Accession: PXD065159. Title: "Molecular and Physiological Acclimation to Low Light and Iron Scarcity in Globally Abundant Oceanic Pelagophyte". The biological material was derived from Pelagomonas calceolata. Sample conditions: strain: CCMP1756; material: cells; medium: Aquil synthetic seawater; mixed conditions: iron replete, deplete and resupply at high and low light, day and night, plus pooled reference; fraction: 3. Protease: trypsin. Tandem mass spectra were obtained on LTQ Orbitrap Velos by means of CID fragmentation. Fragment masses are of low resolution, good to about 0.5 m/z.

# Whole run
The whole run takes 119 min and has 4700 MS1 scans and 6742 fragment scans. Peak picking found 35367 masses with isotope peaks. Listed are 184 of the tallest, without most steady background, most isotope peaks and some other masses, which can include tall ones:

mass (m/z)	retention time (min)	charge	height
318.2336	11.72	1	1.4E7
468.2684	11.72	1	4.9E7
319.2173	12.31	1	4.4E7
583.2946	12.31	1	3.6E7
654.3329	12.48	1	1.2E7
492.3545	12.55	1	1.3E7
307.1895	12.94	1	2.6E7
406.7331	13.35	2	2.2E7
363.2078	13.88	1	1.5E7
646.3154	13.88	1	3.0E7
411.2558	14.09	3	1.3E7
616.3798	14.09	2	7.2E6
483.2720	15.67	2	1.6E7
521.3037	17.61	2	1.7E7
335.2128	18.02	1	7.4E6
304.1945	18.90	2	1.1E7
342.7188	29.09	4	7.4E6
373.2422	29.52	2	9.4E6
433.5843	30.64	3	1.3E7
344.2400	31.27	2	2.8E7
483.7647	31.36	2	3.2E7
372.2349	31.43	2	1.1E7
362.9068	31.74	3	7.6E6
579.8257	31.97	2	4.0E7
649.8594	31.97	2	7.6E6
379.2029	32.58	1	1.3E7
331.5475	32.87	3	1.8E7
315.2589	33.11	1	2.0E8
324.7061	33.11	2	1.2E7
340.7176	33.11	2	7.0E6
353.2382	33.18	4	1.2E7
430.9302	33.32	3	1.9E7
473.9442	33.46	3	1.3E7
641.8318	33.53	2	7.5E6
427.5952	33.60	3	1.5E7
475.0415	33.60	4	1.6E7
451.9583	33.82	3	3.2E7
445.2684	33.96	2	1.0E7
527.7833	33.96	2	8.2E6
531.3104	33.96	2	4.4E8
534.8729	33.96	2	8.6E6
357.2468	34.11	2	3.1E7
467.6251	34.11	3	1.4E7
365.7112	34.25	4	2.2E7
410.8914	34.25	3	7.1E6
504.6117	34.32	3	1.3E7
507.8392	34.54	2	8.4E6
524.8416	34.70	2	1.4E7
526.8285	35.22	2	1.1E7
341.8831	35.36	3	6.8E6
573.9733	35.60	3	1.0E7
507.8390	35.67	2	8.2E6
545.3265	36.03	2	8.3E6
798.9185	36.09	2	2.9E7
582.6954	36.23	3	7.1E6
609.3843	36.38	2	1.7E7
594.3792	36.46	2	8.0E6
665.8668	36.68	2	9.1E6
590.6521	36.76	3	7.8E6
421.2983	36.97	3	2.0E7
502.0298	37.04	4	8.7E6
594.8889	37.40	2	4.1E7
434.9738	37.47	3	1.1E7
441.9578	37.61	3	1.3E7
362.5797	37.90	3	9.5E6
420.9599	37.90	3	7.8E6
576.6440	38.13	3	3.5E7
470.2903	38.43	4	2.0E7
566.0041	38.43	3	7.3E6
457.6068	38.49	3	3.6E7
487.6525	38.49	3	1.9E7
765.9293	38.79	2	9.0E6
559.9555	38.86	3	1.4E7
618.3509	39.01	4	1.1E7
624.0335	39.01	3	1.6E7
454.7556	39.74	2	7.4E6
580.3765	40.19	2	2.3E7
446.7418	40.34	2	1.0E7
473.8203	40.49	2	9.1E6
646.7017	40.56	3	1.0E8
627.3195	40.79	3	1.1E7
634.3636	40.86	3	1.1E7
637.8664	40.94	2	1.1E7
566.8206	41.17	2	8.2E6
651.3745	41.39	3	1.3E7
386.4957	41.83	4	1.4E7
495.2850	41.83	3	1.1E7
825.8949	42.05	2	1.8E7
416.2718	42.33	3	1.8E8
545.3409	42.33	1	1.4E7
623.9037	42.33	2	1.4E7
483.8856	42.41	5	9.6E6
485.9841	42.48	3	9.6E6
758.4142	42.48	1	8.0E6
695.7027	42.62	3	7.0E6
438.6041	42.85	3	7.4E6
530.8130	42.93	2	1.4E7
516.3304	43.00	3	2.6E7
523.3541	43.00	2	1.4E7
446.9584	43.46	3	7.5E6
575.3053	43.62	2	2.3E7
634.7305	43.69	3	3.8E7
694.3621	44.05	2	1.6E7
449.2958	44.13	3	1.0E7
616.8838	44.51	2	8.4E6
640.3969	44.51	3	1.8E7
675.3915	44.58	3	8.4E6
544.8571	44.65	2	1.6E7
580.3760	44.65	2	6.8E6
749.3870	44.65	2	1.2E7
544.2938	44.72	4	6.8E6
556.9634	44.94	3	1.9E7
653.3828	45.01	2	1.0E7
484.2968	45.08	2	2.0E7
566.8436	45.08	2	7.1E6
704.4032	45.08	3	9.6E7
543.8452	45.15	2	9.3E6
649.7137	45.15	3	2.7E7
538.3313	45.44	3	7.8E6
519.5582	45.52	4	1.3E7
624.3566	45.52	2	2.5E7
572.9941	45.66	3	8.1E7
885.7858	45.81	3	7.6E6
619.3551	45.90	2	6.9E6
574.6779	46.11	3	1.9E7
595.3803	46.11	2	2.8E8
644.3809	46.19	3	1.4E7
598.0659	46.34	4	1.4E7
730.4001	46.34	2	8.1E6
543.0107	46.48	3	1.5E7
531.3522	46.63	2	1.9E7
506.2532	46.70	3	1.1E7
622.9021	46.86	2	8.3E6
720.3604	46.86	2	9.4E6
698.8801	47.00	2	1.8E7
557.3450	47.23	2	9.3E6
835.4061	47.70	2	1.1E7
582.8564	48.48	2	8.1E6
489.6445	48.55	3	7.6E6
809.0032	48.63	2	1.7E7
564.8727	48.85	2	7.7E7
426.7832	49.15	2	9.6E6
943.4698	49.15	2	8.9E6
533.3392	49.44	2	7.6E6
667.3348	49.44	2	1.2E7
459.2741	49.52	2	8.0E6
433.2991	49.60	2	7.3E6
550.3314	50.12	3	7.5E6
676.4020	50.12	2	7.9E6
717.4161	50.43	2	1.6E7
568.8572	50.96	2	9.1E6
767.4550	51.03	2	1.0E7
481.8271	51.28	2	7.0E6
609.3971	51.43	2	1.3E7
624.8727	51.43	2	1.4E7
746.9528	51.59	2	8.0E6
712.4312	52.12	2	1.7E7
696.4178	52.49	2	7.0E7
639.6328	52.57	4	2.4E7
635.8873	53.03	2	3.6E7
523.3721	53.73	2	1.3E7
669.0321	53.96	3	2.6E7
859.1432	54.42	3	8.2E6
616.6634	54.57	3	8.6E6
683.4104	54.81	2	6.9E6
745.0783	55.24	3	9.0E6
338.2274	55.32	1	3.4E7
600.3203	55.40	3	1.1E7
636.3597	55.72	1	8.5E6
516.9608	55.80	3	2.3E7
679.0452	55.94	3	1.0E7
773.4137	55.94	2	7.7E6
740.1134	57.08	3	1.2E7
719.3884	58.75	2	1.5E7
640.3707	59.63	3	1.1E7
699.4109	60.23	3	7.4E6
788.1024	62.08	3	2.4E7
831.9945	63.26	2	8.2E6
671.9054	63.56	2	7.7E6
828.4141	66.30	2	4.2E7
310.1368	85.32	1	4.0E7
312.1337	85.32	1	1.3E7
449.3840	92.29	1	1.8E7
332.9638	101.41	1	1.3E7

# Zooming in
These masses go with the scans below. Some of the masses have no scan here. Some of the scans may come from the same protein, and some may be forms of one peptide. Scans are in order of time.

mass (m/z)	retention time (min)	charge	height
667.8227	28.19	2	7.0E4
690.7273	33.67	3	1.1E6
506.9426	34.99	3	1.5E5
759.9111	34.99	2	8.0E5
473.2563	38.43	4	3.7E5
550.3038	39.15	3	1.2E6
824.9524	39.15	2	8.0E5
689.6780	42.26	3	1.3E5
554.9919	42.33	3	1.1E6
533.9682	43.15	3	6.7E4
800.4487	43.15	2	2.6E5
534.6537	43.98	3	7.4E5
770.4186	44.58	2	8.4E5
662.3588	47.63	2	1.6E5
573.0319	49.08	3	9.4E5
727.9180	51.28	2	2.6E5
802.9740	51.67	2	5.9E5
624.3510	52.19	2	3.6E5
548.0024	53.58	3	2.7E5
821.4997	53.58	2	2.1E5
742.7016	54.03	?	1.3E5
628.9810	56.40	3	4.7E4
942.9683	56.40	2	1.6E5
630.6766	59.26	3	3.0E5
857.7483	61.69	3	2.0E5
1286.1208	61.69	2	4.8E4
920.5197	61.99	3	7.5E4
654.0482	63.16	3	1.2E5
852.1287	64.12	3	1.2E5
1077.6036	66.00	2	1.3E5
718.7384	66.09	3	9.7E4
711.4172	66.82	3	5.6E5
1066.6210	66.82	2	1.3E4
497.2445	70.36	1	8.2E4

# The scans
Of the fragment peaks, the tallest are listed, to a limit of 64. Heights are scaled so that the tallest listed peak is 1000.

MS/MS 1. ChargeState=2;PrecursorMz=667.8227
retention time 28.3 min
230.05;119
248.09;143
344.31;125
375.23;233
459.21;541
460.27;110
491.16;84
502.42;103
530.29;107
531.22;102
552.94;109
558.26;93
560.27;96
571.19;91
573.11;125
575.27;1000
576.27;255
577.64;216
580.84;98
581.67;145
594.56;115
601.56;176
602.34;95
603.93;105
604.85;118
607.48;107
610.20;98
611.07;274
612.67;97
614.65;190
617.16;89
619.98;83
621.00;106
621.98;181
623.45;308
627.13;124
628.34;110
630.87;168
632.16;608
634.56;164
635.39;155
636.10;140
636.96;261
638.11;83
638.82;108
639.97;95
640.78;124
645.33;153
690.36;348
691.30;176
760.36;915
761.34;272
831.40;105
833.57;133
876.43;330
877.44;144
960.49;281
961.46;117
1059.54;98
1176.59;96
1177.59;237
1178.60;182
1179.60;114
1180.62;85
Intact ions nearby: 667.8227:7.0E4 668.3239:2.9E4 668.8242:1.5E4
Rank 1: [TMT6plex]-NDADDAEVTR
Match confidence: firm
Protein: cGMP-dependent protein kinase (PCAL00307_LOCUS21404, A0A7S4A749)
Peak identities: 344.31 (b1+) | 375.23 (y3+) | 459.21 (b2+) | 460.27 (b2+ 13C) | 530.29 (b3+) | 558.26 (y5-NH3+) | 575.27 (y5+) | 576.27 (y5+ 13C) | 645.33 (b4+) | 690.36 (y6+) | 691.30 (y6+ 13C) | 760.36 (b5+) | 761.34 (b5+ 13C) | 831.40 (b6+) | 876.43 (y8+) | 877.44 (y8+ 13C) | 960.49 (b7+) | 961.46 (b7+ 13C) | 1059.54 (b8+)

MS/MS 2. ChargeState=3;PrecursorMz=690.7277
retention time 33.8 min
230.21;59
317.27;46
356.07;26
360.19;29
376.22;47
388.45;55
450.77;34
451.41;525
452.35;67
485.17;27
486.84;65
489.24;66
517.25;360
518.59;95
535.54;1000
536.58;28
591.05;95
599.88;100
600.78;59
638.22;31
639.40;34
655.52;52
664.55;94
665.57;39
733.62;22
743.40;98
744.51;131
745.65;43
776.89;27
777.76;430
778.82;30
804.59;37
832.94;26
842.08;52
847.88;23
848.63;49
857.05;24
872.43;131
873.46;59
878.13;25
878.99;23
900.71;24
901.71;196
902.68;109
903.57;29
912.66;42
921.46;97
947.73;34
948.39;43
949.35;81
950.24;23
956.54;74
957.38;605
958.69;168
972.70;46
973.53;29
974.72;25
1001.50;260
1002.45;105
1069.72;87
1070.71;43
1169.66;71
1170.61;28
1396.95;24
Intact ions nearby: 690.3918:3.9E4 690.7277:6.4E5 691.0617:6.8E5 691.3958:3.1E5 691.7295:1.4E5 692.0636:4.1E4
Rank 1: [TMT6plex]-SAEPEEEPAPAK[TMT6plex]K[TMT6plex]
Match confidence: firm
Protein: Uncharacterized protein (PCAL00307_LOCUS10601, A0A6S8U4K3)
Peak identities: 317.27 (b1+) | 360.19 (a2+) | 376.22 (y1+) | 451.41 (y4++) | 486.84 (y5++) | 489.24 (a3+) | 517.25 (b3+) | 518.59 (y10+++) | 535.54 (y6++) | 591.05 (y7-H2O++) | 599.88 (y7++) | 664.55 (y8++) | 733.62 (y2+) | 743.40 (b5+) | 777.76 (y10++) | 804.59 (y3+) | 842.08 (y11++) | 847.88 (b12++) | 872.43 (b6+) | 873.46 (b6+ 13C) | 901.71 (y4+) | 902.68 (y4+ 13C) | 972.70 (y5+) | 973.53 (y5+ 13C) | 1001.50 (b7+) | 1002.45 (b7+ 13C) | 1069.72 (y6+) | 1070.71 (y6+ 13C) | 1169.66 (b9+) | 1170.61 (b9+ 13C)

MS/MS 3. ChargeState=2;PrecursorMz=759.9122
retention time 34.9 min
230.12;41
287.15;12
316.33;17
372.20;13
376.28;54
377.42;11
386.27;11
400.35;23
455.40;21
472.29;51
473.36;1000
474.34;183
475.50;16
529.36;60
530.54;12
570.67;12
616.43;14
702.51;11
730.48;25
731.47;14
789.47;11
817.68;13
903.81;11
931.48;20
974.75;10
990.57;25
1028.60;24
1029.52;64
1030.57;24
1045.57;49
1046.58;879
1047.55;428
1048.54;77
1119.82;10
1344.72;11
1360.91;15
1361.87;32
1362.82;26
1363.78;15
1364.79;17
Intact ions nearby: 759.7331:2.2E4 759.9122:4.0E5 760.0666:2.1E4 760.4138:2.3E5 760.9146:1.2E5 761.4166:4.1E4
Rank 1: [TMT6plex]-GLESNSNDPK[TMT6plex]
Match confidence: firm
Protein: Uncharacterized protein (PECAL_5P19970, A0A8J2SVY0)
Peak identities: 376.28 (y1+) | 377.42 (y1+ 13C) | 400.35 (b2+) | 455.40 (y2-H2O+) | 473.36 (y2+) | 474.34 (y2+ 13C) | 529.36 (b3+) | 530.54 (b3+ 13C) | 616.43 (b4+) | 730.48 (b5+) | 731.47 (b5+ 13C) | 931.48 (b7+) | 990.57 (y7+) | 1028.60 (b8-H2O+) | 1029.52 (b8-NH3+) | 1030.57 (b8-NH3+ 13C) | 1046.58 (b8+) | 1047.55 (b8+ 13C)

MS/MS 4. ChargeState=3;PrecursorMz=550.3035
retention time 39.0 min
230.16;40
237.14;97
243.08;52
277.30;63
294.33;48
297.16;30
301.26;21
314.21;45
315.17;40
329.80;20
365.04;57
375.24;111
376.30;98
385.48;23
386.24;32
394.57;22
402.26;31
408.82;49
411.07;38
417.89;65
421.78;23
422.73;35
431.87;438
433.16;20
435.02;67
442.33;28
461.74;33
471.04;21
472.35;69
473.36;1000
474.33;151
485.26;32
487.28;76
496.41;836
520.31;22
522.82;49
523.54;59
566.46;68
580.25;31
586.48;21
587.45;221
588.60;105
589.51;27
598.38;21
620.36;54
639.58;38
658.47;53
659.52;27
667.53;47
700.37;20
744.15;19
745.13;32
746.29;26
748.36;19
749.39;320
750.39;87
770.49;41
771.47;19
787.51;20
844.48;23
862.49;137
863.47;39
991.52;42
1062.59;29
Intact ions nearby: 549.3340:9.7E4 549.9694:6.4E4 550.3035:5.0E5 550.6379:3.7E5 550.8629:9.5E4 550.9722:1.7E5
Rank 1: [TMT6plex]-TAM[Oxidation]AEIEANPK[TMT6plex]
Match confidence: firm
Protein: Uncharacterized protein (PECAL_3P13430, A0A8J2SIU4)
Peak identities: 237.14 (y2++) | 375.24 (b5++) | 376.30 (y1+) | 402.26 (b2+) | 431.87 (b6++) | 473.36 (y2+) | 474.33 (y2+ 13C) | 496.41 (b7++) | 587.45 (y3+) | 588.60 (y3+ 13C) | 620.36 (b4+) | 658.47 (y4+) | 659.52 (y4+ 13C) | 749.39 (b5+) | 750.39 (b5+ 13C) | 787.51 (y5+) | 844.48 (b6-H2O+) | 862.49 (b6+) | 863.47 (b6+ 13C) | 991.52 (b7+) | 1062.59 (b8+)

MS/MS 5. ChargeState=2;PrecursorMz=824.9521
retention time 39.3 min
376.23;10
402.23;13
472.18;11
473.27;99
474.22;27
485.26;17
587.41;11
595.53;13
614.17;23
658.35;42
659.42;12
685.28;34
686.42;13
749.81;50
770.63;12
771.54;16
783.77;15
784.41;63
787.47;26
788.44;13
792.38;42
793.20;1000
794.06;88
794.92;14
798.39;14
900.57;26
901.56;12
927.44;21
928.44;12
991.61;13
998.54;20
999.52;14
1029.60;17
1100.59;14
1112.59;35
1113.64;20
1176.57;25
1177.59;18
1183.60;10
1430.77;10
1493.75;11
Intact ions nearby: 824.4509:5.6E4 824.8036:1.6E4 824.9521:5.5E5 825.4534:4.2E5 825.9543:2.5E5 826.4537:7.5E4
The same neutral mass as scan 4, at another charge and at about the same time. The peaks in common include that scan's y2+, y3+, y4+ and y5+.
Rank 1: [TMT6plex]-TAM[Oxidation]AEIEANPK[TMT6plex]
Match confidence: good
Protein: Uncharacterized protein (PECAL_3P13430, A0A8J2SIU4)
Peak identities: 473.27 (y2+) | 474.22 (y2+ 13C) | 587.41 (y3+) | 658.35 (y4+) | 659.42 (y4+ 13C) | 787.47 (y5+) | 788.44 (y5+ 13C) | 900.57 (y6+) | 901.56 (y6+ 13C) | 1176.57 (b9+) | 1177.59 (b9+ 13C)

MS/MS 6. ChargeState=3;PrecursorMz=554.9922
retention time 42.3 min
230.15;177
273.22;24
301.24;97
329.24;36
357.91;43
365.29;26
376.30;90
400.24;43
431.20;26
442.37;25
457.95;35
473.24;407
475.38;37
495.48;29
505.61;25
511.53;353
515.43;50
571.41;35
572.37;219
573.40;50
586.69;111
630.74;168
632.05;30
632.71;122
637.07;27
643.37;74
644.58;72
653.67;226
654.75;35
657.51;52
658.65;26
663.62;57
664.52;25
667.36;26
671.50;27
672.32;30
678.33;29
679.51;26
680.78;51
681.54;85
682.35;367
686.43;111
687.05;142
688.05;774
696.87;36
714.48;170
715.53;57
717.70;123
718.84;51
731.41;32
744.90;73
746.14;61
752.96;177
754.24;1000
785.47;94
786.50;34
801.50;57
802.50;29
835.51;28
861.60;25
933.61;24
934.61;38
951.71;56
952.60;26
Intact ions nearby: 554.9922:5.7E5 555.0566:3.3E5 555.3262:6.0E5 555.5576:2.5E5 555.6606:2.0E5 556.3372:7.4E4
Rank 1: [TMT6plex]-AVGDAAAFGAARK[TMT6plex]
Match confidence: firm
Protein: EGF-like domain-containing protein (PECAL_1P08530, A0A8J2SA68)
Peak identities: 273.22 (a1+) | 301.24 (b1+) | 376.30 (y1+) | 400.24 (b2+) | 475.38 (y7++) | 572.37 (b4+) | 573.40 (b4+ 13C) | 632.71 (y11++) | 643.37 (b5+) | 682.35 (y12++) | 686.43 (a6+) | 714.48 (b6+ or y5-NH3+) | 731.41 (y5+) | 785.47 (b7+) | 786.50 (b7+ 13C)

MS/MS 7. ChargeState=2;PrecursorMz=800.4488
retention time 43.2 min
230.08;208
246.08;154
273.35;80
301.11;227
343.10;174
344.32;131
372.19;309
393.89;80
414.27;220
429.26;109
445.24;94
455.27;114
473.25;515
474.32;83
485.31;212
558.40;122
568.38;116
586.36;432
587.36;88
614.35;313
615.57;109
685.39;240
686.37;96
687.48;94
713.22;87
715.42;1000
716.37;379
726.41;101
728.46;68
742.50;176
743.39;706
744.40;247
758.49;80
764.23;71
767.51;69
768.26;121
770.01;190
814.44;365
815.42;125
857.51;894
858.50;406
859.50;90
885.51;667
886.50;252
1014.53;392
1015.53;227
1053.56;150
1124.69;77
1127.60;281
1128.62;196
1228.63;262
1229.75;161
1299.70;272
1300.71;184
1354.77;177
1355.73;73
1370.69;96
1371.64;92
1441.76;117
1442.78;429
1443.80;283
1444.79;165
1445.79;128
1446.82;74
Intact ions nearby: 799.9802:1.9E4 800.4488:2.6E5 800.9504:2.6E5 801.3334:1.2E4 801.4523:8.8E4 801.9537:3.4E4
Rank 1: [TMT6plex]-AATLEAAPVATEAR
Match confidence: firm
Protein: TauD/TfdA-like domain-containing protein (PCAL00307_LOCUS7631, A0A7S4E5W9)
Peak identities: 246.08 (y2+) | 273.35 (a1+) | 301.11 (b1+) | 372.19 (b2+ or y7++) | 445.24 (a3+) | 455.27 (b3-H2O+) | 473.25 (b3+) | 474.32 (b3+ 13C) | 558.40 (a4+) | 568.38 (b4-H2O+) | 586.36 (b4+) | 587.36 (b4+ 13C) | 715.42 (b5+) | 716.37 (b5+ 13C) | 726.41 (y7-NH3+) | 743.39 (y7+) | 744.40 (y7+ 13C) | 758.49 (a6+) | 814.44 (y8+) | 815.42 (y8+ 13C) | 857.51 (b7+) | 858.50 (b7+ 13C) | 885.51 (y9+) | 886.50 (y9+ 13C) | 1014.53 (y10+) | 1015.53 (y10+ 13C) | 1053.56 (b9+) | 1124.69 (b10+) | 1127.60 (y11+) | 1128.62 (y11+ 13C) | 1228.63 (y12+) | 1229.75 (y12+ 13C) | 1299.70 (y13+) | 1300.71 (y13+ 13C) | 1354.77 (b12+) | 1355.73 (b12+ 13C)

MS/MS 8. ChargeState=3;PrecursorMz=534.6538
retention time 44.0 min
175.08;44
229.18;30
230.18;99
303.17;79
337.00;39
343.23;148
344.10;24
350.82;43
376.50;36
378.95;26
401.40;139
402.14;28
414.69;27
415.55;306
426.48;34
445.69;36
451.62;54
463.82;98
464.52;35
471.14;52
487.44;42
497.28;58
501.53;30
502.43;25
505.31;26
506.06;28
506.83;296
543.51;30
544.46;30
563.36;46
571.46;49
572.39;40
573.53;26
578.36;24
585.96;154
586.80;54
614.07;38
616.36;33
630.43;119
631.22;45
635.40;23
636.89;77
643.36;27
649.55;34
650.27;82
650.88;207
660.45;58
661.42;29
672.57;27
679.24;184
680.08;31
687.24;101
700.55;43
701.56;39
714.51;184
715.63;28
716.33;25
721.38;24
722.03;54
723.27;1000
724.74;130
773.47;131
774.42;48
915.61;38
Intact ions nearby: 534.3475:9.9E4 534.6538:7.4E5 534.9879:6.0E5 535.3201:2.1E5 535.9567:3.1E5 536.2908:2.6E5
Rank 1: [TMT6plex]-LK[TMT6plex]EPIMEGAR
Match confidence: firm
Protein: TauD/TfdA-like domain-containing protein (PCAL00307_LOCUS7631, A0A7S4E5W9)
Peak identities: 175.08 (y1+) | 303.17 (y3+) | 343.23 (b1+) | 415.55 (b3++) | 463.82 (b4++) | 563.36 (y5+) | 585.96 (b6++) | 630.43 (y9++) | 650.88 (b7++) | 672.57 (a2+) | 679.24 (b8++) | 700.55 (b2+) | 714.51 (b9++) | 773.47 (y7+) | 774.42 (y7+ 13C)

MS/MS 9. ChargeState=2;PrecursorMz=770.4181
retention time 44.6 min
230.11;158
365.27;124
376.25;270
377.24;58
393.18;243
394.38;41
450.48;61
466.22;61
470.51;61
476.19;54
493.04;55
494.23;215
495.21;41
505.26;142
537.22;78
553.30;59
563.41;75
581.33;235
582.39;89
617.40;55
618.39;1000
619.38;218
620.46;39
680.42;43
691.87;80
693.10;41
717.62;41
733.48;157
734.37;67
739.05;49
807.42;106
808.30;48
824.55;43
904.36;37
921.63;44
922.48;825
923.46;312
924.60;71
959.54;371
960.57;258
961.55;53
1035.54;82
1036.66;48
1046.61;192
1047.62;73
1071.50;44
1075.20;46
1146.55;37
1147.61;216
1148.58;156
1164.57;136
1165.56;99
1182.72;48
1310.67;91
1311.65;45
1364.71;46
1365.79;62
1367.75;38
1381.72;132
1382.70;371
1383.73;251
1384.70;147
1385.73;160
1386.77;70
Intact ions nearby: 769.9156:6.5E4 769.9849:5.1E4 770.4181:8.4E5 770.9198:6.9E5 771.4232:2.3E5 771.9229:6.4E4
Rank 1: [TMT6plex]-YTSPEDIEK[TMT6plex]
Match confidence: firm
Protein: Uncharacterized protein (PCAL00307_LOCUS15769, A0A7S4EAK5)
Peak identities: 365.27 (a1+) | 376.25 (y1+) | 377.24 (y1+ 13C) | 393.18 (b1+) | 394.38 (b1+ 13C) | 466.22 (a2+) | 476.19 (b2-H2O+) | 494.23 (b2+) | 495.21 (b2+ 13C) | 505.26 (y2+) | 553.30 (a3+) | 563.41 (b3-H2O+) | 581.33 (b3+) | 582.39 (b3+ 13C) | 618.39 (y3+) | 619.38 (y3+ 13C) | 733.48 (y4+) | 734.37 (y4+ 13C) | 807.42 (b5+) | 808.30 (b5+ 13C) | 904.36 (b6-H2O+) | 922.48 (b6+) | 923.46 (b6+ 13C) | 959.54 (y6+) | 960.57 (y6+ 13C) | 1035.54 (b7+) | 1036.66 (b7+ 13C) | 1046.61 (y7+) | 1047.62 (y7+ 13C) | 1146.55 (b8-H2O+) | 1147.61 (y8+) | 1148.58 (y8+ 13C) | 1164.57 (b8+) | 1165.56 (b8+ 13C)

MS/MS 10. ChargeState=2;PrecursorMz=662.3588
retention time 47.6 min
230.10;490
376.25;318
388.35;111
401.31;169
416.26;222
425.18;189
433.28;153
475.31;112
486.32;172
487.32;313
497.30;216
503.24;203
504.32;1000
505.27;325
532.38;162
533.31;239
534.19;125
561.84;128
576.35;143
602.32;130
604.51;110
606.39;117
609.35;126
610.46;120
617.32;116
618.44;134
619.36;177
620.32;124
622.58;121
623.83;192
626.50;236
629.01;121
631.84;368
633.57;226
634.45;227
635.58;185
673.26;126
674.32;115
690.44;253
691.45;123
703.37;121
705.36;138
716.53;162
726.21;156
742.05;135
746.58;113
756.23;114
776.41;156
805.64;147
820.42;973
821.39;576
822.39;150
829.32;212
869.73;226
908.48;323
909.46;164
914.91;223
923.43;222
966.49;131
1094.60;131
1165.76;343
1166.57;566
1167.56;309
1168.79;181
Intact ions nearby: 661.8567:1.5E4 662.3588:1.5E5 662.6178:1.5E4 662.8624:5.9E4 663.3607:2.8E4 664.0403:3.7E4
Rank 1: [TMT6plex]-WSMADQK[TMT6plex]
Match confidence: good
Protein: Uncharacterized protein (PECAL_5P19970, A0A8J2SVY0)
Peak identities: 376.25 (y1+) | 388.35 (a1+) | 416.26 (b1+) | 475.31 (a2+) | 486.32 (y2-H2O+) | 487.32 (y2-NH3+) | 503.24 (b2+) | 504.32 (y2+) | 505.27 (y2+ 13C) | 602.32 (y3-NH3+) | 606.39 (a3+) | 619.36 (y3+) | 634.45 (b3+) | 690.44 (y4+) | 691.45 (y4+ 13C) | 705.36 (b4+) | 820.42 (b5+) | 908.48 (y6+) | 909.46 (y6+ 13C)

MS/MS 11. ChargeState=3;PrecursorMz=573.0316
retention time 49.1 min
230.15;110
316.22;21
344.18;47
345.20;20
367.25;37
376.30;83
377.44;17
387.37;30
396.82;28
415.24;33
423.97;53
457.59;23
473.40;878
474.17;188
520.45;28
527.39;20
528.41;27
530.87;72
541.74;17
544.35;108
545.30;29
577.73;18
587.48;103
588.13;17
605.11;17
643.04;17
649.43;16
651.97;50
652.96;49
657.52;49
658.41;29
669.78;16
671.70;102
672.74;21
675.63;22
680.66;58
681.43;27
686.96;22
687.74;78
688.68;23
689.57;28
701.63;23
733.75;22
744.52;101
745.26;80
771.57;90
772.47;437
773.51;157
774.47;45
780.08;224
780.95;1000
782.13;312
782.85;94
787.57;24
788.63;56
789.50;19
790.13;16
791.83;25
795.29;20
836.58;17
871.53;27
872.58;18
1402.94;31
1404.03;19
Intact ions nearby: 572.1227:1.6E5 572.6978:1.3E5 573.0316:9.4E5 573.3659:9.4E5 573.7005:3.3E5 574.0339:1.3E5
Rank 1: [TMT6plex]-NAELDVLK[TMT6plex]K[TMT6plex]
Match confidence: firm
Protein: Uncharacterized protein (PCAL00307_LOCUS15769, A0A7S4EAK5)
Peak identities: 316.22 (a1+) | 344.18 (b1+) | 367.25 (y2++) | 376.30 (y1+) | 377.44 (y1+ 13C) | 415.24 (b2+) | 423.97 (y3++) | 473.40 (y4++) | 530.87 (y5++) | 544.35 (b3+) | 545.30 (b3+ 13C) | 587.48 (y6++) | 651.97 (y7++) | 657.52 (b4+) | 671.70 (b8++) | 687.74 (y8++) | 772.47 (b5+) | 773.51 (b5+ 13C) | 871.53 (b6+) | 872.58 (b6+ 13C)

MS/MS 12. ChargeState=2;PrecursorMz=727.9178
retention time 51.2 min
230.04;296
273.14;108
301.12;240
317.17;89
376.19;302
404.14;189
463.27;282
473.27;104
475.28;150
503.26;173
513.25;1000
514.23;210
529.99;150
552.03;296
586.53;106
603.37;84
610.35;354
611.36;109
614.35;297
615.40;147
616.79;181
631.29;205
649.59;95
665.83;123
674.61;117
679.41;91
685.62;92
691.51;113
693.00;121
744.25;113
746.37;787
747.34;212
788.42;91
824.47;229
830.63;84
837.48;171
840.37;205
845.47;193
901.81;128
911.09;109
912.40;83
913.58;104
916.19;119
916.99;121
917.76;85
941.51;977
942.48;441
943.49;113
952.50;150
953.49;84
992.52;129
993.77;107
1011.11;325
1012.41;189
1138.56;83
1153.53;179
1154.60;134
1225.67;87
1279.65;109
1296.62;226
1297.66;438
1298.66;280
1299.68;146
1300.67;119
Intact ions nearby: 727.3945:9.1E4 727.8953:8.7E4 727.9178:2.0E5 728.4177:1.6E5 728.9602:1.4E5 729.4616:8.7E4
Rank 1: [TMT6plex]-SSVQDVFSK[TMT6plex]
Match confidence: firm
Protein: histidine kinase (PECAL_4P02870, A0A8J2SRY9)
Peak identities: 317.17 (b1+) | 376.19 (a2+ or y1+) | 404.14 (b2+) | 463.27 (y2+) | 475.28 (a3+) | 503.26 (b3+) | 603.37 (a4+) | 610.35 (y3+) | 611.36 (y3+ 13C) | 614.35 (b4-NH3+) | 615.40 (b4-NH3+ 13C) | 631.29 (b4+) | 746.37 (b5+) | 747.34 (b5+ 13C) | 824.47 (y5+) | 845.47 (b6+) | 952.50 (y6+) | 953.49 (y6+ 13C) | 992.52 (b7+) | 1138.56 (y8+)

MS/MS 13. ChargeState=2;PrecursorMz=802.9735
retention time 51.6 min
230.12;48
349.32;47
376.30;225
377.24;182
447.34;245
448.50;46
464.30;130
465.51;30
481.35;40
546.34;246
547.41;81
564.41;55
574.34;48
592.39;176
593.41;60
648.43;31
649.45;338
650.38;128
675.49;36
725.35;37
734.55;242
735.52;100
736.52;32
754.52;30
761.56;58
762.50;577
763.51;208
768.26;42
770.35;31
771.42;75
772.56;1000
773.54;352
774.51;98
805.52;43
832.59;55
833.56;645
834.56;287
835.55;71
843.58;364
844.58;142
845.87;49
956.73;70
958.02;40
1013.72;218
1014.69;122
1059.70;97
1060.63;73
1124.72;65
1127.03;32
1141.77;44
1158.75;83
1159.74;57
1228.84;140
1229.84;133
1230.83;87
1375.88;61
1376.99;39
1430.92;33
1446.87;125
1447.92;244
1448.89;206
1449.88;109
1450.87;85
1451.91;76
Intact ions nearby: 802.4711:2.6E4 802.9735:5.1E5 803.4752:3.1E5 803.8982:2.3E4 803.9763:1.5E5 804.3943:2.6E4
Rank 1: [TMT6plex]-FSQGLAPEVAK[TMT6plex]
Match confidence: firm
Protein: Mitochondrial carrier protein (PCAL00307_LOCUS22482, A0A7S4EEC1)
Peak identities: 349.32 (a1+) | 376.30 (y1+) | 447.34 (y2+) | 448.50 (y2+ 13C) | 464.30 (b2+) | 546.34 (y3+) | 547.41 (y3+ 13C) | 564.41 (a3+) | 574.34 (b3-H2O+) | 592.39 (b3+) | 593.41 (b3+ 13C) | 649.45 (b4+) | 650.38 (b4+ 13C) | 675.49 (y4+) | 754.52 (y5-H2O+) | 762.50 (b5+) | 763.51 (b5+ 13C) | 772.56 (y5+) | 773.54 (y5+ 13C) | 805.52 (a6+) | 833.56 (b6+) | 834.56 (b6+ 13C) | 843.58 (y6+) | 844.58 (y6+ 13C) | 956.73 (y7+) | 1013.72 (y8+) | 1014.69 (y8+ 13C) | 1059.70 (b8+) | 1060.63 (b8+ 13C) | 1124.72 (y9-NH3+) | 1141.77 (y9+) | 1158.75 (b9+) | 1159.74 (b9+ 13C) | 1228.84 (y10+) | 1229.84 (y10+ 13C)

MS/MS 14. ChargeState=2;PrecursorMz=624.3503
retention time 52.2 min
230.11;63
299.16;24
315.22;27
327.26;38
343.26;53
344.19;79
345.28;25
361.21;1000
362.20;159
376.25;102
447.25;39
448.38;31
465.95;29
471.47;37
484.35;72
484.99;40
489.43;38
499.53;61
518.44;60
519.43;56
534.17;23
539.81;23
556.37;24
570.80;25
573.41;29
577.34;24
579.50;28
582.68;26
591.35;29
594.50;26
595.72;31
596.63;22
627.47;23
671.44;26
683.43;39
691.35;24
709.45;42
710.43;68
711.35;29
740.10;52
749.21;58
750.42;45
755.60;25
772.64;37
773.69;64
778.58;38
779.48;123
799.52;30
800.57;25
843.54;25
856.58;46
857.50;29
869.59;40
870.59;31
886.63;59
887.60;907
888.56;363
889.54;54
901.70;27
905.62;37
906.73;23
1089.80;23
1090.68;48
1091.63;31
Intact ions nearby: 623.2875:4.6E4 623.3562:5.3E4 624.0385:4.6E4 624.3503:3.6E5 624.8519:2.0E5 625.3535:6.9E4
Rank 1: [TMT6plex]-LGVTATDWR
Match confidence: good
Protein: Intraflagellar transport protein 122 homolog (PECAL_2P08390, A0A8J2WGR4)
Peak identities: 315.22 (a1+) | 344.19 (y2-NH3+) | 361.21 (y2+) | 362.20 (y2+ 13C) | 471.47 (a3+) | 577.34 (y4+) | 671.44 (b5+) | 869.59 (b7-H2O+) | 887.60 (b7+) | 888.56 (b7+ 13C)

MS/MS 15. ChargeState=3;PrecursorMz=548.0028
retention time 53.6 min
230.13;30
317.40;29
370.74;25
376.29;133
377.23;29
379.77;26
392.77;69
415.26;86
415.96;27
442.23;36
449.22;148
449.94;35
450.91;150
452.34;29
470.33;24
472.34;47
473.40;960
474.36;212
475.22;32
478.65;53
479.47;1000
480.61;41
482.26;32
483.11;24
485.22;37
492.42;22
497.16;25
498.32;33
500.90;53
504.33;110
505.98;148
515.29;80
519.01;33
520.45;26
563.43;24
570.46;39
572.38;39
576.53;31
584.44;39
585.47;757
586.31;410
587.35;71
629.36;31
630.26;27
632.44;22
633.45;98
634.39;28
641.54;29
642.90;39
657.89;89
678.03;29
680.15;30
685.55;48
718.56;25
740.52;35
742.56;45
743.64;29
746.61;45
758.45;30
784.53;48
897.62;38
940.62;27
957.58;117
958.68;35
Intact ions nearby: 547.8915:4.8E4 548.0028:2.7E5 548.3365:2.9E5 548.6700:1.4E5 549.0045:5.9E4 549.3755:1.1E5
Rank 1: [TMT6plex]-GVDASVAAGVLPK[TMT6plex]
Match confidence: firm
Protein: (d)CMP kinase (PECAL_3P05860, A0A8J2WW18)
Peak identities: 376.29 (y1+) | 377.23 (y1+ 13C) | 379.77 (b6++) | 415.26 (b7++) | 450.91 (b8++) | 473.40 (y2+) | 474.36 (y2+ 13C) | 479.47 (b9++) | 492.42 (y8++) | 572.38 (b4+) | 585.47 (b11++) | 685.55 (y4+) | 742.56 (y5+) | 758.45 (b6+) | 957.58 (b9+) | 958.68 (b9+ 13C)

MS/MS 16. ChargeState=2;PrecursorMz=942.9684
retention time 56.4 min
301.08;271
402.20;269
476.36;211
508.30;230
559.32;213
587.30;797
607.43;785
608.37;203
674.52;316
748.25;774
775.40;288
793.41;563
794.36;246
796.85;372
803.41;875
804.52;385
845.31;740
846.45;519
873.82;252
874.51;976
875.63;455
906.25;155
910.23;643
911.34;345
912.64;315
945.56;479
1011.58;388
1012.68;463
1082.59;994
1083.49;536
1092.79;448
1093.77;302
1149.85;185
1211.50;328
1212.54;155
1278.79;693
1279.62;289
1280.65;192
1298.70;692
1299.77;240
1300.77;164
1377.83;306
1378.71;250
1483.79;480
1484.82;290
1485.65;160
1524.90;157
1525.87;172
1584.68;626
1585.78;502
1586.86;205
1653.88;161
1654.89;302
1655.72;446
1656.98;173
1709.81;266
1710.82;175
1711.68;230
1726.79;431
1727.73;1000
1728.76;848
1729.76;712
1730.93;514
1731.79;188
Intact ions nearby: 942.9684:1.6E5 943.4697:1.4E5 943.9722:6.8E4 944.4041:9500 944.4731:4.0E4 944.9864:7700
Rank 1: [TMT6plex]-ATGQSEAAFGEVFEGR
Match confidence: firm
Protein: Metallo-beta-lactamase domain-containing protein (PCAL00307_LOCUS21005, A0A7S4EDE4)
Peak identities: 301.08 (b1+) | 402.20 (b2+) | 508.30 (y4+) | 559.32 (a4+) | 587.30 (b4+) | 607.43 (y5+) | 608.37 (y5+ 13C) | 674.52 (b5+) | 775.40 (y7-H2O+ or a6+) | 793.41 (y7+) | 794.36 (y7+ 13C) | 803.41 (b6+) | 804.52 (b6+ 13C) | 874.51 (b7+) | 875.63 (b7+ 13C) | 945.56 (b8+) | 1011.58 (y9+) | 1082.59 (y10+) | 1083.49 (y10+ 13C) | 1211.50 (y11+) | 1212.54 (y11+ 13C) | 1278.79 (b11+) | 1279.62 (b11+ 13C) | 1298.70 (y12+) | 1299.77 (y12+ 13C) | 1377.83 (b12+) | 1378.71 (b12+ 13C) | 1483.79 (y14+) | 1484.82 (y14+ 13C) | 1524.90 (b13+) | 1525.87 (b13+ 13C) | 1584.68 (y15+) | 1585.78 (y15+ 13C) | 1653.88 (b14+)

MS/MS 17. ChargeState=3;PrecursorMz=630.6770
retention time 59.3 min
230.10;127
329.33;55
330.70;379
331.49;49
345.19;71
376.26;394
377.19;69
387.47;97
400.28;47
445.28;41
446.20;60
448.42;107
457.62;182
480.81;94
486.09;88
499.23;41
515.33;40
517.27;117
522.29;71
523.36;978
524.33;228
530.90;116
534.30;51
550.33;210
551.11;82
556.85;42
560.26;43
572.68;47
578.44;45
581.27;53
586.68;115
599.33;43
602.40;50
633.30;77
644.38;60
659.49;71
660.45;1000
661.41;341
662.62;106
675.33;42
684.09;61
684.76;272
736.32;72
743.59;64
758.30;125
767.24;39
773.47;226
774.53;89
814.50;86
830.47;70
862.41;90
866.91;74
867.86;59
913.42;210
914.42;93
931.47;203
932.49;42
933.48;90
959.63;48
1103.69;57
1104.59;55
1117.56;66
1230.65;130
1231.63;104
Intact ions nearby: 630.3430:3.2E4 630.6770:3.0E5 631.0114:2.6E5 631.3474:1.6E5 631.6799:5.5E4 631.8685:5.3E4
Rank 1: [TMT6plex]-DTADPTTWIHFK[TMT6plex]
Match confidence: firm
Protein: Histidine kinase/HSP90-like ATPase domain-containing protein (PECAL_1P33710, A0A8J2SFG5)
Peak identities: 330.70 (y3++) | 345.19 (b1+) | 376.26 (y1+) | 377.19 (y1+ 13C) | 387.47 (y4++) | 446.20 (b2+) | 499.23 (b3-H2O+) | 517.27 (b3+) | 523.36 (y2+) | 524.33 (y2+ 13C) | 530.90 (y6++) | 550.33 (b8-H2O++) | 581.27 (y7++) | 660.45 (y3+) | 661.41 (y3+ 13C) | 675.33 (b10-H2O++) | 684.76 (b10++) | 758.30 (b11++) | 773.47 (y4+) | 774.53 (y4+ 13C) | 830.47 (b6+) | 913.42 (b7-H2O+) | 914.42 (b7-H2O+ 13C) | 931.47 (b7+) | 932.49 (b7+ 13C) | 959.63 (y5+) | 1117.56 (b8+) | 1230.65 (b9+) | 1231.63 (b9+ 13C)

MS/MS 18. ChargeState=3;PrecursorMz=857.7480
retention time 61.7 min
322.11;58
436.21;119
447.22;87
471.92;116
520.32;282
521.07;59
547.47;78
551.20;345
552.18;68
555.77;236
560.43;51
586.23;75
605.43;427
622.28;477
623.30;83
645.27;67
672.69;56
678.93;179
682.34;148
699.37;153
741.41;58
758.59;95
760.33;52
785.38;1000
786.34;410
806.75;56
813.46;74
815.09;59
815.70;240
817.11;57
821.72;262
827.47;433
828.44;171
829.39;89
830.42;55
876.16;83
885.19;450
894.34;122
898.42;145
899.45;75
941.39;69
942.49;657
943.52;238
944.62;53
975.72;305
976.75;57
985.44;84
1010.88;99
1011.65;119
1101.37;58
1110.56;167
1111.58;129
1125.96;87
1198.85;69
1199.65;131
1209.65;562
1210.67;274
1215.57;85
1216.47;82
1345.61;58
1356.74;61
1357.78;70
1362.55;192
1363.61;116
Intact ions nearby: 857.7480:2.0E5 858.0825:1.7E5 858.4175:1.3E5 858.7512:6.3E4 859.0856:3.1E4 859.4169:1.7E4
Rank 1: [TMT6plex]-NQNLQDPAVFDDSIYADNFR
Match confidence: firm
Protein: Uncharacterized protein (PCAL00307_LOCUS1383, A0A7S3ZKE1)
Peak identities: 322.11 (y2+) | 436.21 (y3+) | 471.92 (b6++) | 520.32 (b7++) | 551.20 (y4+) | 552.18 (y4+ 13C) | 555.77 (b8++) | 586.23 (b3+) | 605.43 (b9++) | 622.28 (y5+) | 623.30 (y5+ 13C) | 678.93 (b10++) | 699.37 (b4+) | 785.38 (y6+) | 786.34 (y6+ 13C) | 815.70 (y14++) | 827.47 (b5+) | 828.44 (b5+ 13C) | 885.19 (b14-H2O++) | 894.34 (b14++) | 898.42 (y7+) | 899.45 (y7+ 13C) | 942.49 (b6+) | 943.52 (b6+ 13C) | 975.72 (b15++) | 985.44 (y8+) | 1010.88 (b16++) | 1110.56 (b8+) | 1111.58 (b8+ 13C) | 1125.96 (b18++) | 1209.65 (b9+) | 1210.67 (b9+ 13C) | 1215.57 (y10+) | 1345.61 (y11-NH3+) | 1356.74 (b10+) | 1362.55 (y11+) | 1363.61 (y11+ 13C)

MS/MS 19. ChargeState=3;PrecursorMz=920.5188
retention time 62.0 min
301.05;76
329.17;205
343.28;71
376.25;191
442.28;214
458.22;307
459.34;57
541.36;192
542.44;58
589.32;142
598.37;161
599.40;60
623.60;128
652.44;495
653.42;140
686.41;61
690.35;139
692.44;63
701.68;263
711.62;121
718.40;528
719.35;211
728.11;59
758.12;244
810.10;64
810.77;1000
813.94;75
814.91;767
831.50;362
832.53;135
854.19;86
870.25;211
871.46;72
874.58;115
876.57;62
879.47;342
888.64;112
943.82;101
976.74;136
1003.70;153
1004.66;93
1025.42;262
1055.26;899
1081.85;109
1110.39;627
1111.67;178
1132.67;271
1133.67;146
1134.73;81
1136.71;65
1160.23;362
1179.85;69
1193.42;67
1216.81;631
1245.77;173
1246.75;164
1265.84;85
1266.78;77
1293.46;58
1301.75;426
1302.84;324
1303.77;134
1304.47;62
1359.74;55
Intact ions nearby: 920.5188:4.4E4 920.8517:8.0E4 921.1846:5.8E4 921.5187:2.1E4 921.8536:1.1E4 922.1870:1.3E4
Rank 1: [TMT6plex]-VLVGLYEEPERPPNAVDYIK[TMT6plex]
Match confidence: firm
Protein: c-Myc-binding protein (PECAL_2P04310, A0A8J2SGQ9)
Peak identities: 329.17 (b1+) | 376.25 (y1+) | 442.28 (b2+) | 541.36 (b3+) | 542.44 (b3+ 13C) | 598.37 (b4+) | 599.40 (b4+ 13C) | 652.44 (y3+) | 653.42 (y3+ 13C) | 692.44 (y10-H2O++) | 701.68 (y10++) | 711.62 (b5+) | 758.12 (b11++) | 814.91 (y12++) | 874.58 (b6+) | 879.47 (y13++) | 943.82 (y14++) | 1003.70 (b7+) | 1004.66 (b7+ 13C) | 1025.42 (y15++) | 1081.85 (y16++) | 1110.39 (y17++) | 1132.67 (b8+) | 1133.67 (b8+ 13C) | 1245.77 (y9+) | 1246.75 (y9+ 13C)

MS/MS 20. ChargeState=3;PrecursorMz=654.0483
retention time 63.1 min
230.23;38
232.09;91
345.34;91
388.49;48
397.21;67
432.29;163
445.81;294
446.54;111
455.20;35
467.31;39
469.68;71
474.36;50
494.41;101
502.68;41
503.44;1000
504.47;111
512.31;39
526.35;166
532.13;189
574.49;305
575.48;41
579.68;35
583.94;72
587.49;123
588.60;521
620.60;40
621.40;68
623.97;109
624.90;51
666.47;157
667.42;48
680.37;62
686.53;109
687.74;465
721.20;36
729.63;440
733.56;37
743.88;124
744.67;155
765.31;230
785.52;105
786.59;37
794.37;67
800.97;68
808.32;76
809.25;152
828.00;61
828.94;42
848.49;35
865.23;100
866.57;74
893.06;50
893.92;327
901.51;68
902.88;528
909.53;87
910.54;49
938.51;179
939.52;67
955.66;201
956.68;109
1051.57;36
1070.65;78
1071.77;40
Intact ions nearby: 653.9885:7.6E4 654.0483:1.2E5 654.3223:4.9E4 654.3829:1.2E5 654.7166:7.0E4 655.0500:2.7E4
Rank 1: [TMT6plex]-K[TMT6plex]MGDDGLVVLLEGR
Match confidence: firm
Protein: (d)CMP kinase (PECAL_3P05860, A0A8J2WW18)
Peak identities: 232.09 (y2+) | 388.49 (b3++) | 445.81 (b4++) | 474.36 (y4+) | 503.44 (b5++) | 532.13 (b6++) | 587.49 (b1+ or y5+) | 588.60 (b7++) | 686.53 (y6+) | 687.74 (b9++ or y13++) | 743.88 (b10++) | 785.52 (y7+) | 786.59 (y7+ 13C) | 865.23 (b12++) | 893.92 (b13++) | 955.66 (y9+) | 956.68 (y9+ 13C) | 1070.65 (y10+) | 1071.77 (y10+ 13C)

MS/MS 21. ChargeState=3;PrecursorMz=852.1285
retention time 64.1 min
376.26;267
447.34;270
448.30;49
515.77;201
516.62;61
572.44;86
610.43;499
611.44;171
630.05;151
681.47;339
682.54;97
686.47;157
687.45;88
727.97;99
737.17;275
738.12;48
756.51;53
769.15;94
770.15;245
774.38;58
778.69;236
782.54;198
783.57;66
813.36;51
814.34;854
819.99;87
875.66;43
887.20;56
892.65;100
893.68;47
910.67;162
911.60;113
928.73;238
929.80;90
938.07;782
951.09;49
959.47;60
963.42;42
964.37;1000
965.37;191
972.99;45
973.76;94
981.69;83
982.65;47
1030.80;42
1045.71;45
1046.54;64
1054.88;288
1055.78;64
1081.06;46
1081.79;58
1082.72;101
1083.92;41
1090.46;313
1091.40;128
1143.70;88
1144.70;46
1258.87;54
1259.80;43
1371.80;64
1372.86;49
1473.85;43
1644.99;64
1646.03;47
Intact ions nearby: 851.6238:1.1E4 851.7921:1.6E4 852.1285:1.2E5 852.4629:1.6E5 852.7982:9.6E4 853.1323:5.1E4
Rank 1: [TMT6plex]-SLADSAANALDLTTAQTAYAK[TMT6plex]
Match confidence: firm
Protein: Intraflagellar transport protein 122 homolog (PECAL_2P08390, A0A8J2WGR4)
Peak identities: 376.26 (y1+) | 447.34 (y2+) | 448.30 (y2+ 13C) | 572.44 (b10++) | 610.43 (y3+) | 611.44 (y3+ 13C) | 630.05 (b11++) | 681.47 (y4+) | 682.54 (y4+ 13C) | 686.47 (b12++) | 727.97 (b13-H2O++) | 737.17 (b13++) | 756.51 (b6-H2O+) | 774.38 (b6+) | 778.69 (b14-H2O++) | 782.54 (y5+) | 783.57 (y5+ 13C) | 814.34 (b15-H2O++) | 887.20 (b16++) | 892.65 (y6-H2O+) | 893.68 (y6-H2O+ 13C) | 910.67 (y6+) | 911.60 (y6+ 13C) | 928.73 (b17-H2O++) | 959.47 (b8+) | 964.37 (b18-H2O++) | 972.99 (b18++) | 981.69 (y7+) | 982.65 (y7+ 13C) | 1045.71 (b19-H2O++) | 1054.88 (b19++) | 1081.06 (b20-H2O++) | 1082.72 (y8+) | 1090.46 (b20++) | 1143.70 (b10+) | 1144.70 (b10+ 13C) | 1371.80 (b12+) | 1372.86 (b12+ 13C) | 1644.99 (b15+) | 1646.03 (b15+ 13C)

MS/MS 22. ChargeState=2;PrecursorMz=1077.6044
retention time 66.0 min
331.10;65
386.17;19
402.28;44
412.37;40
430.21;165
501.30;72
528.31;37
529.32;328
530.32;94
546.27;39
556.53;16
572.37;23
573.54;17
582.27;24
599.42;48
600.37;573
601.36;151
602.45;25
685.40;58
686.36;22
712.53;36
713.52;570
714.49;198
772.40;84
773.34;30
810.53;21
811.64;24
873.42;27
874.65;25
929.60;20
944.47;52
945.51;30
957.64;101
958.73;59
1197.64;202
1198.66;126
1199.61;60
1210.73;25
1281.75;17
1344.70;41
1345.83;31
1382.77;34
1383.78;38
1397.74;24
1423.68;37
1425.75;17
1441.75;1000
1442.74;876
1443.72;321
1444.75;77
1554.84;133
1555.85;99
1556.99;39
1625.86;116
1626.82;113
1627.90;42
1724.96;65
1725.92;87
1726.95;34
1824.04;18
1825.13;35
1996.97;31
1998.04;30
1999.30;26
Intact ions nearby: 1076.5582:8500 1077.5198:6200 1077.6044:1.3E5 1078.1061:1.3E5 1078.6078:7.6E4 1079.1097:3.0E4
Rank 1: [TMT6plex]-TVVALPFPGVATPEEIER
Match confidence: firm
Protein: Uncharacterized protein (PECAL_2P25750, A0A8J2SG77)
Peak identities: 331.10 (b1+) | 402.28 (a2+) | 412.37 (b2-H2O+) | 430.21 (b2+) | 501.30 (a3+) | 528.31 (y4-H2O+) | 529.32 (b3+) | 530.32 (b3+ 13C) | 546.27 (y4+) | 572.37 (a4+) | 582.27 (b4-H2O+) | 599.42 (y11++) | 600.37 (b4+) | 601.36 (b4+ 13C) | 685.40 (a5+) | 712.53 (y13-H2O++) | 713.52 (b5+) | 714.49 (b5+ 13C) | 772.40 (y6+) | 773.34 (y6+ 13C) | 810.53 (b6+) | 873.42 (y7+) | 929.60 (a7+) | 944.47 (y8+) | 945.51 (y8+ 13C) | 957.64 (b7+) | 958.73 (b7+ 13C) | 1197.64 (y11+) | 1198.66 (y11+ 13C) | 1210.73 (b10+) | 1281.75 (b11+) | 1344.70 (y12+) | 1345.83 (y12+ 13C) | 1382.77 (b12+) | 1423.68 (y13-H2O+) | 1441.75 (y13+) | 1442.74 (y13+ 13C) | 1554.84 (y14+) | 1555.85 (y14+ 13C) | 1625.86 (y15+) | 1626.82 (y15+ 13C) | 1724.96 (y16+) | 1824.04 (y17+)

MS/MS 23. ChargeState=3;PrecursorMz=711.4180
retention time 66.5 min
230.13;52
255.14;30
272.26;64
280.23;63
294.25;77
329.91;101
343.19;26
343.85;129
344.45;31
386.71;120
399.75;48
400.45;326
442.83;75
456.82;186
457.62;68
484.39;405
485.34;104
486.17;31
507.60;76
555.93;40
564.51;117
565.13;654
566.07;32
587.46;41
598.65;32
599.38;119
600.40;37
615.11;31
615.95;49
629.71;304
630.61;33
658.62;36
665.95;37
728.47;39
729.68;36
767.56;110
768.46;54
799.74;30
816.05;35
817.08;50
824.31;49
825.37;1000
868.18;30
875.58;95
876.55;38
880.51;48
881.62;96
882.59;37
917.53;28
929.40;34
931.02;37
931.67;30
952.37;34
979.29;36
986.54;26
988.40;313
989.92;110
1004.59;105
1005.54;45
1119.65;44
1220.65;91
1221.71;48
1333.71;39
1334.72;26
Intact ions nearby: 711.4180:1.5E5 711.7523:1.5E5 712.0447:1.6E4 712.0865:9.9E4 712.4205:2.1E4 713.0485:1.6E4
Rank 1: [TMT6plex]-K[TMT6plex]VLITDEFEDLVPR
Match confidence: firm
Protein: Histidine kinase/HSP90-like ATPase domain-containing protein (PECAL_1P33710, A0A8J2SFG5)
Peak identities: 272.26 (y2+) | 294.25 (b1++) | 343.85 (b2++) | 400.45 (b3++) | 456.82 (b4++) | 484.39 (y4+) | 485.34 (y4+ 13C) | 507.60 (b5++) | 565.13 (b6++) | 587.46 (b1+) | 599.38 (y5+) | 600.40 (y5+ 13C) | 629.71 (b7++) | 728.47 (y6+) | 767.56 (b9++) | 799.74 (b3+) | 816.05 (b10-H2O++) | 825.37 (b10++) | 875.58 (y7+) | 876.55 (y7+ 13C) | 881.62 (b11++) | 931.02 (b12++) | 986.54 (y8-H2O+) | 1004.59 (y8+) | 1005.54 (y8+ 13C) | 1119.65 (y9+) | 1220.65 (y10+) | 1221.71 (y10+ 13C) | 1333.71 (y11+) | 1334.72 (y11+ 13C)

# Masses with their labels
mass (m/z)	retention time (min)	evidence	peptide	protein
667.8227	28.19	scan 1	[TMT6plex]-NDADDAEVTR	cGMP-dependent protein kinase (A0A7S4A749)
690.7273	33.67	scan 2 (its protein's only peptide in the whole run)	[TMT6plex]-SAEPEEEPAPAK[TMT6plex]K[TMT6plex]	Uncharacterized protein (A0A6S8U4K3) (rests on one peptide)
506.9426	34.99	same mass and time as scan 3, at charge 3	[TMT6plex]-GLESNSNDPK[TMT6plex]	Uncharacterized protein (A0A8J2SVY0)
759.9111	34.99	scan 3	[TMT6plex]-GLESNSNDPK[TMT6plex]	Uncharacterized protein (A0A8J2SVY0)
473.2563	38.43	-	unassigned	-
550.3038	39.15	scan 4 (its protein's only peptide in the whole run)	[TMT6plex]-TAM[Oxidation]AEIEANPK[TMT6plex]	Uncharacterized protein (A0A8J2SIU4) (rests on one peptide)
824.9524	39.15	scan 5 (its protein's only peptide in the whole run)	[TMT6plex]-TAM[Oxidation]AEIEANPK[TMT6plex]	Uncharacterized protein (A0A8J2SIU4) (rests on one peptide)
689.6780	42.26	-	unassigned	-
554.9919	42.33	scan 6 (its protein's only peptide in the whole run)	[TMT6plex]-AVGDAAAFGAARK[TMT6plex]	EGF-like domain-containing protein (A0A8J2SA68) (rests on one peptide)
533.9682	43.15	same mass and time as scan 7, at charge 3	[TMT6plex]-AATLEAAPVATEAR	TauD/TfdA-like domain-containing protein (A0A7S4E5W9)
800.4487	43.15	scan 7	[TMT6plex]-AATLEAAPVATEAR	TauD/TfdA-like domain-containing protein (A0A7S4E5W9)
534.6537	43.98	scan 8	[TMT6plex]-LK[TMT6plex]EPIMEGAR	TauD/TfdA-like domain-containing protein (A0A7S4E5W9)
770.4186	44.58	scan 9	[TMT6plex]-YTSPEDIEK[TMT6plex]	Uncharacterized protein (A0A7S4EAK5)
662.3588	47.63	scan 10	[TMT6plex]-WSMADQK[TMT6plex]	Uncharacterized protein (A0A8J2SVY0)
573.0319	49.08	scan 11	[TMT6plex]-NAELDVLK[TMT6plex]K[TMT6plex]	Uncharacterized protein (A0A7S4EAK5)
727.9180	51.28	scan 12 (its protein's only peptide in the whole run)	[TMT6plex]-SSVQDVFSK[TMT6plex]	histidine kinase (A0A8J2SRY9) (rests on one peptide)
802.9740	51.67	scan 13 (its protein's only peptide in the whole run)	[TMT6plex]-FSQGLAPEVAK[TMT6plex]	Mitochondrial carrier protein (A0A7S4EEC1) (rests on one peptide)
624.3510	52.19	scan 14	[TMT6plex]-LGVTATDWR	Intraflagellar transport protein 122 homolog (A0A8J2WGR4)
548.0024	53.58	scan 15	[TMT6plex]-GVDASVAAGVLPK[TMT6plex]	(d)CMP kinase (A0A8J2WW18)
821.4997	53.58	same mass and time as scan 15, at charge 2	[TMT6plex]-GVDASVAAGVLPK[TMT6plex]	(d)CMP kinase (A0A8J2WW18)
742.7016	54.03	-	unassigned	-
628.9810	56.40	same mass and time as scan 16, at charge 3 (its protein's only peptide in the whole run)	[TMT6plex]-ATGQSEAAFGEVFEGR	Metallo-beta-lactamase domain-containing protein (A0A7S4EDE4) (rests on one peptide)
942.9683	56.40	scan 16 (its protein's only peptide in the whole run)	[TMT6plex]-ATGQSEAAFGEVFEGR	Metallo-beta-lactamase domain-containing protein (A0A7S4EDE4) (rests on one peptide)
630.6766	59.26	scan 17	[TMT6plex]-DTADPTTWIHFK[TMT6plex]	Histidine kinase/HSP90-like ATPase domain-containing protein (A0A8J2SFG5)
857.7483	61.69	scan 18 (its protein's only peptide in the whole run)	[TMT6plex]-NQNLQDPAVFDDSIYADNFR	Uncharacterized protein (A0A7S3ZKE1) (rests on one peptide)
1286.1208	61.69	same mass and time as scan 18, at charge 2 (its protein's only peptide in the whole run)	[TMT6plex]-NQNLQDPAVFDDSIYADNFR	Uncharacterized protein (A0A7S3ZKE1) (rests on one peptide)
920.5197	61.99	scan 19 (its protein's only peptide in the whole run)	[TMT6plex]-VLVGLYEEPERPPNAVDYIK[TMT6plex]	c-Myc-binding protein (A0A8J2SGQ9) (rests on one peptide)
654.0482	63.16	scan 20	[TMT6plex]-K[TMT6plex]MGDDGLVVLLEGR	(d)CMP kinase (A0A8J2WW18)
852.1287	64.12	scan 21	[TMT6plex]-SLADSAANALDLTTAQTAYAK[TMT6plex]	Intraflagellar transport protein 122 homolog (A0A8J2WGR4)
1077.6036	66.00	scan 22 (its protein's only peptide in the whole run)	[TMT6plex]-TVVALPFPGVATPEEIER	Uncharacterized protein (A0A8J2SG77) (rests on one peptide)
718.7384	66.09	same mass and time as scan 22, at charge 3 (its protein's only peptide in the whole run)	[TMT6plex]-TVVALPFPGVATPEEIER	Uncharacterized protein (A0A8J2SG77) (rests on one peptide)
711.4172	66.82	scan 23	[TMT6plex]-K[TMT6plex]VLITDEFEDLVPR	Histidine kinase/HSP90-like ATPase domain-containing protein (A0A8J2SFG5)
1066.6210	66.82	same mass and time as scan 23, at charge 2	[TMT6plex]-K[TMT6plex]VLITDEFEDLVPR	Histidine kinase/HSP90-like ATPase domain-containing protein (A0A8J2SFG5)
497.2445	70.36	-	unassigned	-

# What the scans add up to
- Scans 3 and 10: 2 peptides of Uncharacterized protein (PECAL_5P19970, A0A8J2SVY0). These scans cover residues 103-109 and 625-634 of its 695 residues.
- Scans 7 and 8: 2 peptides of TauD/TfdA-like domain-containing protein (PCAL00307_LOCUS7631, A0A7S4E5W9). These scans cover residues 27-40 and 260-269 of its 441 residues.
- Scans 9 and 11: 2 peptides of Uncharacterized protein (PCAL00307_LOCUS15769, A0A7S4EAK5). These scans cover residues 142-150 and 214-222 of its 533 residues.
- Scans 14 and 21: 2 peptides of Intraflagellar transport protein 122 homolog (PECAL_2P08390, A0A8J2WGR4). These scans cover residues 591-620 of its 1229 residues.
- Scans 15 and 20: 2 peptides of (d)CMP kinase (PECAL_3P05860, A0A8J2WW18). These scans cover residues 65-77 and 245-258 of its 323 residues.
- Scans 17 and 23: 2 peptides of Histidine kinase/HSP90-like ATPase domain-containing protein (PECAL_1P33710, A0A8J2SFG5). These scans cover residues 318-329 and 367-380 of its 769 residues.